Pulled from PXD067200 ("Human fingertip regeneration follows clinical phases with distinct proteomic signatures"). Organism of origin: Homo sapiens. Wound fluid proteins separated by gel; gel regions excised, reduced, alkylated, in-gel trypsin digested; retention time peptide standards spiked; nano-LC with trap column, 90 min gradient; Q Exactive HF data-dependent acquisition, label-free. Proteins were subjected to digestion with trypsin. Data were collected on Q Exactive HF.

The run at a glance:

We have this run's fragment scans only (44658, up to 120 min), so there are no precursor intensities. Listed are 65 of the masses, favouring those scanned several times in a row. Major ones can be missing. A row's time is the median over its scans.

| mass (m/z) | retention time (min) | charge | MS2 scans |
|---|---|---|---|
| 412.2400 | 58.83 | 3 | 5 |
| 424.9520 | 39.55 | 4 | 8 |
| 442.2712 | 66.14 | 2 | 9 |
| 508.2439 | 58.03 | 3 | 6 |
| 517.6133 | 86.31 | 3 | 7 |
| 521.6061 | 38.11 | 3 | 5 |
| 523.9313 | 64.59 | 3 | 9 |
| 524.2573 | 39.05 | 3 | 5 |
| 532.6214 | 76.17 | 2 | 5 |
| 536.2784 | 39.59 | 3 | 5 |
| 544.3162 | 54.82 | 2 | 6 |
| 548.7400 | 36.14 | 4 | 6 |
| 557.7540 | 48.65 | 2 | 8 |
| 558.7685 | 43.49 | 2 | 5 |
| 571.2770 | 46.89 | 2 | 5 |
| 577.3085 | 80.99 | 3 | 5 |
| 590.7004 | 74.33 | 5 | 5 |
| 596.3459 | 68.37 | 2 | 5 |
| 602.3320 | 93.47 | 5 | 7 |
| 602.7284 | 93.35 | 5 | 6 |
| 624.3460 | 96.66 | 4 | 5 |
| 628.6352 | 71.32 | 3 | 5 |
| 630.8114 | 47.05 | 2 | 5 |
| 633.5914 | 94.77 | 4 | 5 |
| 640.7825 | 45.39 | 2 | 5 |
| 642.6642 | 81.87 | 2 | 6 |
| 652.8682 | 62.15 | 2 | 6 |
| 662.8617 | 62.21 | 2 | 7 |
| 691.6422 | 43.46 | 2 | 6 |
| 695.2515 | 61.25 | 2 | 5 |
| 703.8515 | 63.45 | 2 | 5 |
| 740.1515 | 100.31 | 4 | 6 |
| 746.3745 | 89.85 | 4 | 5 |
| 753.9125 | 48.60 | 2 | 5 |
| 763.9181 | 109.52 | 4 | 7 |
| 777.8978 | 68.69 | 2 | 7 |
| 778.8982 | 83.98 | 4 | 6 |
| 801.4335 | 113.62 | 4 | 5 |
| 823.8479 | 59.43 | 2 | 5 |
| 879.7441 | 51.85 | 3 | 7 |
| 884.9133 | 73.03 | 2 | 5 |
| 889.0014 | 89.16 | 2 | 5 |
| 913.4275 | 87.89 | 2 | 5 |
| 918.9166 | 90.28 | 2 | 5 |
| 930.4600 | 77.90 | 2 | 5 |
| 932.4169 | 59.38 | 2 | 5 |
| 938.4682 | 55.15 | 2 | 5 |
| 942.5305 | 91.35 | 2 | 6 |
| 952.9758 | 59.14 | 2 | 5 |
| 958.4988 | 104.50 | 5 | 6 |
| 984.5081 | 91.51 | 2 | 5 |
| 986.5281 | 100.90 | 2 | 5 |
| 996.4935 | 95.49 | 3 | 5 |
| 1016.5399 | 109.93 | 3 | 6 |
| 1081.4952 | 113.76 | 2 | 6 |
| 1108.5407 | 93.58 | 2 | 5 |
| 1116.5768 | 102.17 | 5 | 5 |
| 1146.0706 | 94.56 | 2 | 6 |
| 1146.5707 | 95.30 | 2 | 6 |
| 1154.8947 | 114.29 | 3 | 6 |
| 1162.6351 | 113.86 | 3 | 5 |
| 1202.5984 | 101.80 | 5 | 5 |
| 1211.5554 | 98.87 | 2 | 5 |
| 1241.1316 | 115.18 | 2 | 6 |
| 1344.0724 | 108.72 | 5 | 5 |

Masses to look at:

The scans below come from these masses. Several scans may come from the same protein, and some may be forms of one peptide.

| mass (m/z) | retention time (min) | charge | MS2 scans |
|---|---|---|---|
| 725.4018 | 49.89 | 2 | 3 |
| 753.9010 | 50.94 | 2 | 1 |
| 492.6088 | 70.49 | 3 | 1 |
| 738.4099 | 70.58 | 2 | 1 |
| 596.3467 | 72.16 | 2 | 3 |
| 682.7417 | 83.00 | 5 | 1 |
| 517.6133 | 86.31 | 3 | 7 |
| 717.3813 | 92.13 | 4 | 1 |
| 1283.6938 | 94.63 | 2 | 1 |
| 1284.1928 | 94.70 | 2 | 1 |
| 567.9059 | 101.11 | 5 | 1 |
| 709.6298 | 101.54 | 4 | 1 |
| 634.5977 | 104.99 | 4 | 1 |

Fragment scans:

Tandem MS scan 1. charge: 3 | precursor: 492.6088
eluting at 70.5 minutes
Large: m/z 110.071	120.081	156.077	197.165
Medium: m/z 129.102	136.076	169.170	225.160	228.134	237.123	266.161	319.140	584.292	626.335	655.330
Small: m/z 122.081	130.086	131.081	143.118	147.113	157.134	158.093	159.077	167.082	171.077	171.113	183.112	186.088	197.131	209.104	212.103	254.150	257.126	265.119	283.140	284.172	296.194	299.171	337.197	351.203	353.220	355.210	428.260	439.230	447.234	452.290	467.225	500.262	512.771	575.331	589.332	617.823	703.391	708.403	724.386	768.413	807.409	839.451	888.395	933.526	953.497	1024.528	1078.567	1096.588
Assignments:
y1: 156.077
y2: 319.140
y3: 447.234
y4: 584.292
y5: 655.330
y6: 768.413
y7: 839.451
y8: 953.497
y9: 1024.528
y9 2+: 512.771
y12 2+: 626.335
b2: 225.160
b3: 296.194
b4: 353.220
b5: 452.290
b8: 708.403
y12-NH3 2+: 617.823
a2: 197.165
VA-CO internal: 143.118
AN-CO internal: 158.093
VA internal: 171.113
AN internal: 186.088
AH internal: 209.104
VAG internal: 228.134
ANA internal: 257.126
HK internal: 266.161
NAL internal: 299.171
AHK internal: 337.197
AHKY internal: 500.262
imm. H: 110.071
imm. Y: 136.076
Match: (+26.02)-VVAGVANALAHKYH
Confidence in the match: 85%
Alternatives: none of these (15%)
From: Hemoglobin subunit beta (HBB, P68871) (or a close relative)

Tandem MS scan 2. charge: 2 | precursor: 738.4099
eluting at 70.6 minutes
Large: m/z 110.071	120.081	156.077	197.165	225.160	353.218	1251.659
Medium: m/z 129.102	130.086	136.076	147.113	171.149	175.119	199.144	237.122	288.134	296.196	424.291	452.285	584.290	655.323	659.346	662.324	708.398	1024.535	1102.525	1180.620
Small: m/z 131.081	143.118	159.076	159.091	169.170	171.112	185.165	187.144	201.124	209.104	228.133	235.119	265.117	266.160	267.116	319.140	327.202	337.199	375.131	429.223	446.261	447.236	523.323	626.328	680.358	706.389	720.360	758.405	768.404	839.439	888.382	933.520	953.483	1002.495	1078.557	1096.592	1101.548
Same neutral mass as scan 1, at another charge and at about the same time. The peaks in common include that scan's y3, y4, y5, y6, y7, y8, y9 and y12 2+.
Assignments:
y1: 156.077
y2: 319.140
y3: 447.236
y4: 584.290
y5: 655.323
y6: 768.404
y7: 839.439
y8: 953.483
y9: 1024.535
y11: 1180.620
y12: 1251.659
y12 2+: 626.328
b2: 225.160
b3: 296.196
b4: 353.218
b5: 452.285
b6: 523.323
b8: 708.398
y3-H2O: 429.223
a2: 197.165
a5: 424.291
VA-CO internal: 143.118
VA internal: 171.112
AH internal: 209.104
VAG internal: 228.133
HK internal: 266.160
VAGV internal: 327.202
AHK internal: 337.199
imm. H: 110.071
imm. Y: 136.076
Match: (+26.02)-VVAGVANALAHKYH
Confidence in the match: 85%
Alternatives: none of these (15%)
From: Hemoglobin subunit beta (HBB, P68871) (or a close relative)

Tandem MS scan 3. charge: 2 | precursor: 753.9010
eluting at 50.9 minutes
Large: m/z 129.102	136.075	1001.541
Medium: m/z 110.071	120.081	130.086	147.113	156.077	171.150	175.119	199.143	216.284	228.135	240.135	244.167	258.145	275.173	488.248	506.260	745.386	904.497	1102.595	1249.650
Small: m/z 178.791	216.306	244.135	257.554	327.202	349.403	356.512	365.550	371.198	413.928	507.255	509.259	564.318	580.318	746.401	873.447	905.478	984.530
Assignments:
y1: 147.113
y2: 275.173
y5: 580.318
y8: 904.497
y9: 1001.541
y10: 1102.595
y11: 1249.650
b2: 258.145
b4: 506.260
y1-H2O: 129.102
y1-NH3: 130.086
y9-NH3: 984.530
b2-H2O: 240.135
b4-H2O: 488.248
precursor-NH3 2+: 745.386
VQ internal: 228.135
PPVQAA internal: 564.318
imm. F: 120.081
imm. Y: 136.075
Match: KEFTPPVQAAYQK
Confidence in the match: 99%
From: Hemoglobin subunit beta (HBB, P68871) (or a close relative)

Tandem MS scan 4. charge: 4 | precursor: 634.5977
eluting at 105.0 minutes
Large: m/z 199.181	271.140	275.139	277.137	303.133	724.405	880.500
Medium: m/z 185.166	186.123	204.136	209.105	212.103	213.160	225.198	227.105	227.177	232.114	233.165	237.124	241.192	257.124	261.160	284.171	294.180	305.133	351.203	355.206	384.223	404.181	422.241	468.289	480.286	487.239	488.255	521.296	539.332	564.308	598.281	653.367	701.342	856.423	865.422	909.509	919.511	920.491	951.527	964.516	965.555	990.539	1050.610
Assignments:
y2: 284.171
y3: 355.206
y4: 468.289
y5: 539.332
y6: 653.367
y7: 724.405
y9: 880.500
y10: 951.527
y11: 1050.610
b2: 303.133
b3: 404.181
b5: 598.281
a2: 275.139
ANA internal: 257.124
QAA internal: 271.140
PPV internal: 294.180
PPVQ internal: 422.241
PPVQAA internal: 564.308
Match: (+26.02)-EFTPPVQAAYQKVVAGVANALAHK
Confidence in the match: 90%
From: Hemoglobin subunit beta (HBB, P68871) (or a close relative)

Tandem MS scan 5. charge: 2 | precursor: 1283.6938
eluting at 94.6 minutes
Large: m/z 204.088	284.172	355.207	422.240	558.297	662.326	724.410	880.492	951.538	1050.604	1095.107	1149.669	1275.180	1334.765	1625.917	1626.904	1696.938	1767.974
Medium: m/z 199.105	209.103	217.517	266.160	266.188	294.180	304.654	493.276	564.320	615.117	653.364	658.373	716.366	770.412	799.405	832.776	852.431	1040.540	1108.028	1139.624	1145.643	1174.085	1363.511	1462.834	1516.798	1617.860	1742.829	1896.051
Relative to scan 4, the neutral mass is about 31.01 Da heavier. The peaks in common include scan 4's y2, y3, y6, y7, y9, y10 and y11.
Assignments:
y2: 284.172
y3: 355.207
y6: 653.364
y7: 724.410
y9: 880.492
y10: 951.538
y11: 1050.604
y12: 1149.669
y13: 1334.765
y14: 1462.834
y15: 1625.917
y16: 1696.938
y17: 1767.974
y18: 1896.051
y21 2+: 1095.107
y22 2+: 1145.643
b7: 799.405
b13: 1516.798
y2-H2O: 266.160
b8-H2O: 852.431
precursor-NH3 2+: 1275.180
TP internal: 199.105
AH internal: 209.103
PPV internal: 294.180
PPVQ internal: 422.240
PPVQA internal: 493.276
Match: EFTPPVQAAYQK(+57.02)VVAGVANALAHK
Confidence in the match: 90%
From: Hemoglobin subunit beta (HBB, P68871) (or a close relative)

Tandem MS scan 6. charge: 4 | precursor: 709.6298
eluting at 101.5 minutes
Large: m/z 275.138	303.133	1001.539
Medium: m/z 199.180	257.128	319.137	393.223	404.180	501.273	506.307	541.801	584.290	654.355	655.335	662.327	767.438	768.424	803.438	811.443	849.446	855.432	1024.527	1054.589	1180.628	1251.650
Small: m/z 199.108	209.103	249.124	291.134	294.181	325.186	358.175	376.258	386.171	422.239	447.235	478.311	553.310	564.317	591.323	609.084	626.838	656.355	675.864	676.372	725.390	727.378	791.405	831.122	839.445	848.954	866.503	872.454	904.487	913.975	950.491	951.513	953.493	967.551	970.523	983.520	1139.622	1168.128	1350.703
Relative to scan 4, this peptide measures about 300.13 Da heavier. Recurring here: scan 4's b2 and b3. Moved by the same mass: that scan's y2 to 584.290 (y4 here), y3 to 655.335 (y5 here), y4 to 768.424 (y6 here), y5 to 839.445 (y7 here), y6 to 953.493 (y8 here).
Assignments:
y2: 319.137
y3: 447.235
y4: 584.290
y5: 655.335
y6: 768.424
y7: 839.445
y8: 953.493
y9: 1024.527
y11: 1180.628
y12: 1251.650
y13: 1350.703
y13 2+: 675.864
y14 2+: 725.390
y18 2+: 970.523
y22 2+: 1168.128
y23 3+: 811.443
b2: 303.133
b3: 404.180
b3-H2O: 386.171
a2: 275.138
TP internal: 199.108
AH internal: 209.103
FT internal: 249.124
PPV internal: 294.181
PVQ internal: 325.186
ALAH internal: 393.223
PPVQ internal: 422.239
Match: (+26.02)-EFTPPVQAAYQKVVAGVANALAHKYH
Confidence in the match: 90%
From: Hemoglobin subunit beta (HBB, P68871) (or a close relative)

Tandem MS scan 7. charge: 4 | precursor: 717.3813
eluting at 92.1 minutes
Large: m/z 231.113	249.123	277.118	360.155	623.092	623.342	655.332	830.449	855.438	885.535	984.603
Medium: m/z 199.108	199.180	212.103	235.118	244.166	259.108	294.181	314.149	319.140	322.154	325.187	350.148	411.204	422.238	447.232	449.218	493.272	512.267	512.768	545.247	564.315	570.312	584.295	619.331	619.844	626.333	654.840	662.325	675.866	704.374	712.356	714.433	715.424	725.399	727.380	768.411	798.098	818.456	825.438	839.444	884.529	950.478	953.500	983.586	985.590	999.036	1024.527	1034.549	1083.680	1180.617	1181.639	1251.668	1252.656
Compared with scan 6, this peptide measures about 31.01 Da heavier. Recurring here: scan 6's y6, y7, y8, y9, y11, y12, y13 2+ and y14 2+.
Assignments:
y2: 319.140
y3: 447.232
y4: 584.295
y5: 655.332
y6: 768.411
y7: 839.444
y8: 953.500
y9: 1024.527
y9 2+: 512.768
y11: 1180.617
y12: 1251.668
y12 2+: 626.333
y13 2+: 675.866
y14 2+: 725.399
y18 2+: 999.036
y19 2+: 1034.549
y22 3+: 798.098
y23 3+: 830.449
y23 4+: 623.092
b2: 277.118
b2-H2O: 259.108
b3-H2O: 360.155
a2: 249.123
TP internal: 199.108
PPV internal: 294.181
PVQ internal: 325.187
PPVQ internal: 422.238
PPVQA internal: 493.272
PPVQAA internal: 564.315
y23 4+ M+1: 623.342
Match: EFTPPVQAAYQK(+57.02)VVAGVANALAHKYH
Confidence in the match: 70%
Alternatives: none of these (30%)
From: Hemoglobin subunit beta (HBB, P68871) (or a close relative), if the peptide is right

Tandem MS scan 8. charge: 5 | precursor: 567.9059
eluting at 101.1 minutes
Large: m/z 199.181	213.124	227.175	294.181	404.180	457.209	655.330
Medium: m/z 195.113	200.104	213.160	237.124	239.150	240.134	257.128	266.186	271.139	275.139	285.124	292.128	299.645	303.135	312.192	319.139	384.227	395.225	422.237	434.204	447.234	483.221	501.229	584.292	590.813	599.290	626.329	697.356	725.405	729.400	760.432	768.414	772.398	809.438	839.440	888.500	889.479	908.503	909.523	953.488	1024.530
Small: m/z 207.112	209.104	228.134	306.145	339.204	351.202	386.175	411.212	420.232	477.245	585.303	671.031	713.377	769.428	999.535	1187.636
Same neutral mass as scan 6, in a different charge state and at about the same time. Shared peaks include scan 6's y3, y4, y5, y6, y7, y8, y9 and y14 2+.
Assignments:
y2: 319.139
y3: 447.234
y4: 584.292
y5: 655.330
y6: 768.414
y7: 839.440
y7 2+: 420.232
y8: 953.488
y8 2+: 477.245
y9: 1024.530
y11 2+: 590.813
y12 2+: 626.329
y14 2+: 725.405
y19 3+: 671.031
b2: 303.135
b3: 404.180
b4: 501.229
b6: 697.356
b2-H2O: 285.124
b3-H2O: 386.175
b4-H2O: 483.221
a2: 275.139
VAG internal: 228.134
QAA internal: 271.139
PPV internal: 294.181
AAY internal: 306.145
TPPV internal: 395.225
PPVQ internal: 422.237
QAAY internal: 434.204
Match: (+26.02)-EFTPPVQAAYQKVVAGVANALAHKYH
Confidence in the match: 90%
From: Hemoglobin subunit beta (HBB, P68871) (or a close relative)

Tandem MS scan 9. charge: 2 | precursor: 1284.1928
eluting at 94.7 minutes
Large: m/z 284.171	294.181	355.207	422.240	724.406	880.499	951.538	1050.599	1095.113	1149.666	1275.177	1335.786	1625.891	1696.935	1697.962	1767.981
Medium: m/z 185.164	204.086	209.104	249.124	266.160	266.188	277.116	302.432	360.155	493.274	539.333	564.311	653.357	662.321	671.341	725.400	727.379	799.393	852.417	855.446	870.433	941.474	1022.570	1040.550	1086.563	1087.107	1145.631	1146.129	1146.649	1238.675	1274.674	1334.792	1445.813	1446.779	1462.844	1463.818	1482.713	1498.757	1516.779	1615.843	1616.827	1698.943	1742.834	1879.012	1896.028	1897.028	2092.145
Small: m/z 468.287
Against scan 5, the neutral mass is about 1.00 Da heavier. The peaks in common include that scan's b7, y2, y3, y7, y9, y10, y11 and y12. Shifted by that mass, divided by the ion's charge: scan 5's y13 to 1335.786, y14 to 1463.818, y16 to 1697.962, y18 to 1897.028, y22 2+ to 1146.129.
Assignments:
y2: 284.171
y3: 355.207
y4: 468.287
y5: 539.333
y7: 724.406
y9: 880.499
y10: 951.538
y11: 1050.599
y12: 1149.666
y13: 1335.786
y14: 1463.818
y16: 1697.962
y18: 1897.028
y22 2+: 1146.129
b2: 277.116
b6: 671.341
b7: 799.393
b8: 870.433
b9: 941.474
b14: 1616.827
y2-H2O: 266.160
y14-NH3: 1446.779
y21-NH3 2+: 1087.107
b3-H2O: 360.155
b8-H2O: 852.417
a2: 249.124
precursor-H2O 2+: 1275.177
AH internal: 209.104
PPV internal: 294.181
PPVQ internal: 422.240
PPVQA internal: 493.274
PPVQAA internal: 564.311
Match: EFTPPVQAAYQK(+58.01)VVAGVANALAHK
Confidence in the match: 75%
Alternatives: none of these (25%)
From: Hemoglobin subunit beta (HBB, P68871) (or a close relative), if the peptide is right

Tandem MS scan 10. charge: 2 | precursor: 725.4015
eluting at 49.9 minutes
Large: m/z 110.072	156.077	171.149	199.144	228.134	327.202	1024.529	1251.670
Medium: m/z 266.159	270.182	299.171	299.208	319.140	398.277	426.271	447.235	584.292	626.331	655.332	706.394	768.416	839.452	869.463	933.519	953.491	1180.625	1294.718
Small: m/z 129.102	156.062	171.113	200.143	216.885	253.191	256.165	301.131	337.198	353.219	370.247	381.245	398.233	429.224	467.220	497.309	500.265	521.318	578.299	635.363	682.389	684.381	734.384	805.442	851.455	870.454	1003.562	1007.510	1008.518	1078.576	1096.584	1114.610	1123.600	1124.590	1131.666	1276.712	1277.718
Against scan 1, the neutral mass is about 26.02 Da lighter. Shared peaks include scan 1's y3, y4, y5, y6, y7, y8, y9 and y12 2+. Moved by the same mass: that scan's b2 to 199.144, b3 to 270.182, b4 to 327.202, b5 to 426.271, b8 to 682.389.
Assignments:
y1: 156.077
y2: 319.140
y3: 447.235
y4: 584.292
y5: 655.332
y6: 768.416
y7: 839.452
y8: 953.491
y9: 1024.529
y10: 1123.600
y11: 1180.625
y12: 1251.670
y12 2+: 626.331
b2: 199.144
b3: 270.182
b4: 327.202
b5: 426.271
b6: 497.309
b8: 682.389
b11: 1003.562
b12: 1131.666
b13: 1294.718
y2-H2O: 301.131
y3-H2O: 429.224
y9-NH3: 1007.510
b13-H2O: 1276.712
a2: 171.149
a4: 299.208
a5: 398.277
VA internal: 171.113
VAG internal: 228.134
ALA internal: 256.165
HK internal: 266.159
NAL internal: 299.171
AHK internal: 337.198
AHKY internal: 500.265
imm. H: 110.072
y9-NH3 M+1: 1008.518
b13-H2O M+1: 1277.718
Match: VVAGVANALAHKYH
Confidence in the match: 99%
From: Hemoglobin subunit beta (HBB, P68871) (or a close relative)

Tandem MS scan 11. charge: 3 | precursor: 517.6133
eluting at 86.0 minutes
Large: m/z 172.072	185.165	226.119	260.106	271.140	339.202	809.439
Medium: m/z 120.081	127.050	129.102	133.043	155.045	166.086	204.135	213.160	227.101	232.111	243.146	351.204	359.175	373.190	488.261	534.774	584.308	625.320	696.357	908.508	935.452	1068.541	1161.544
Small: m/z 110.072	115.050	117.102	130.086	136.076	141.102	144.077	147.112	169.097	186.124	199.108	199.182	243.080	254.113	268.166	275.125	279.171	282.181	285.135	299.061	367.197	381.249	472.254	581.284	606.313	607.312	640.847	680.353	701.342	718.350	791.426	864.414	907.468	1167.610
Assignments:
y1: 147.112
y2: 204.135
y3: 351.204
y4: 488.261
y5: 625.320
y6: 696.357
y7: 809.439
y8: 908.508
y9: 1068.541
y9 2+: 534.774
y10: 1167.610
y10 2+: 584.308
y11 2+: 640.847
b2: 172.072
b3: 271.140
y1-H2O: 129.102
y1-NH3: 130.086
y2-H2O: 186.124
b2-NH3: 155.045
b3-NH3: 254.113
b4-NH3: 367.197
a2: 144.077
a3: 243.146
VL-CO internal: 185.165
VL internal: 213.160
VC(+57.02)-CO internal: 232.111
VC(+57.02) internal: 260.106
HH internal: 275.125
HF internal: 285.135
VC(+57.02)V internal: 359.175
LVC(+57.02) internal: 373.190
imm. H: 110.072
imm. F: 120.081
imm. C(cam): 133.043
Match: GNVLVC(+57.02)VLAHHFGK
Confidence in the match: 99%
From: Hemoglobin subunit beta (HBB, P68871) (or a close relative)

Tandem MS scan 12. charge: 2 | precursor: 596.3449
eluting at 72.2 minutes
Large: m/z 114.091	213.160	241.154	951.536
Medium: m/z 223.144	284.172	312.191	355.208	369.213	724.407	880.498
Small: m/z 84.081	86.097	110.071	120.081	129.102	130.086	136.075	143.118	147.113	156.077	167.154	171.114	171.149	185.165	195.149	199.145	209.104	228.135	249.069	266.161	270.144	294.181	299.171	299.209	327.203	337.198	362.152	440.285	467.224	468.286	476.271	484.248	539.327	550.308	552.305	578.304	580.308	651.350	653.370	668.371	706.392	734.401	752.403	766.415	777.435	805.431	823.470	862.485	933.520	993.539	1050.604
Against scan 5, this peptide measures about 1374.70 Da lighter. The peaks in common include scan 5's y2, y3, y9, y10 and y11.
Assignments:
y1: 147.113
y2: 284.172
y3: 355.208
y8: 823.470
y9: 880.498
y10: 951.536
y10 2+: 476.271
y11: 1050.604
b2: 241.154
b3: 312.191
b4: 369.213
b5: 468.286
y1-H2O: 129.102
y1-NH3: 130.086
y2-H2O: 266.161
y3-H2O: 337.198
b2-H2O: 223.144
b3-H2O: 294.181
b8-H2O: 706.392
a1: 114.091
a2: 213.160
a5: 440.285
VA-CO internal: 143.118
VA internal: 171.114
AH internal: 209.104
VAG internal: 228.135
NAL internal: 299.171
VAGV internal: 327.203
imm. K-NH3: 84.081
imm. L/I: 86.097
imm. H: 110.071
Match: (+42.01)-VVAGVANALAHK
Confidence in the match: 85%
Alternatives: none of these (15%)
From: Hemoglobin subunit beta (HBB, P68871) (or a close relative)

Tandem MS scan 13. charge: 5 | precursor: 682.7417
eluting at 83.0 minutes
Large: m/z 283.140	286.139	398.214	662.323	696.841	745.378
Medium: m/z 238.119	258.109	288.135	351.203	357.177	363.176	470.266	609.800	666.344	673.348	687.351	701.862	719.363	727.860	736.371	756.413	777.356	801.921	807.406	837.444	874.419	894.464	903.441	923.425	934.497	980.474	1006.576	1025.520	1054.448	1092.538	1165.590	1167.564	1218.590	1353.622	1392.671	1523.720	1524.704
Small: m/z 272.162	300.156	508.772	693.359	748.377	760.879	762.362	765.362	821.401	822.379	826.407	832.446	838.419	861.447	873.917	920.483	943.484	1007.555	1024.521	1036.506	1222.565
Assignments: no ion series assigned
Match: no peptide assigned

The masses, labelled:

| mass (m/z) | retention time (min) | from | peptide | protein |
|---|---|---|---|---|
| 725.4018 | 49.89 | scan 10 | VVAGVANALAHKYH | HBB (or a close relative) |
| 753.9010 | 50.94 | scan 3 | KEFTPPVQAAYQK | HBB (or a close relative) |
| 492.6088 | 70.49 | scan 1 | (+26.02)-VVAGVANALAHKYH | HBB (or a close relative) |
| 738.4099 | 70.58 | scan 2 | (+26.02)-VVAGVANALAHKYH | HBB (or a close relative) |
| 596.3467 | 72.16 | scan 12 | (+42.01)-VVAGVANALAHK | HBB (or a close relative) |
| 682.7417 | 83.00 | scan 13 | unlabelled | - |
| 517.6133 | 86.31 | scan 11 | GNVLVC(+57.02)VLAHHFGK | HBB (or a close relative) |
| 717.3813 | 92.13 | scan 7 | EFTPPVQAAYQK(+57.02)VVAGVANALAHKYH (uncertain) | HBB (or a close relative), if the peptide is right |
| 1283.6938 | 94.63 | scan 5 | EFTPPVQAAYQK(+57.02)VVAGVANALAHK | HBB (or a close relative) |
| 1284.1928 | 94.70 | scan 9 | EFTPPVQAAYQK(+58.01)VVAGVANALAHK (uncertain) | HBB (or a close relative), if the peptide is right |
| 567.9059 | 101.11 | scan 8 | (+26.02)-EFTPPVQAAYQKVVAGVANALAHKYH | HBB (or a close relative) |
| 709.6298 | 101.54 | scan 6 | (+26.02)-EFTPPVQAAYQKVVAGVANALAHKYH | HBB (or a close relative) |
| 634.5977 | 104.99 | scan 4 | (+26.02)-EFTPPVQAAYQKVVAGVANALAHK | HBB (or a close relative) |

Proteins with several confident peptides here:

- Scans 1, 2, 3, 4, 5, 6, 8, 10, 11 and 12: 6 peptides of Hemoglobin subunit beta (HBB, P68871). These scans cover residues 108-147 of its 147 residues. 2 of the peptides could also come from a close relative. Scans 7 and 9 may belong here too.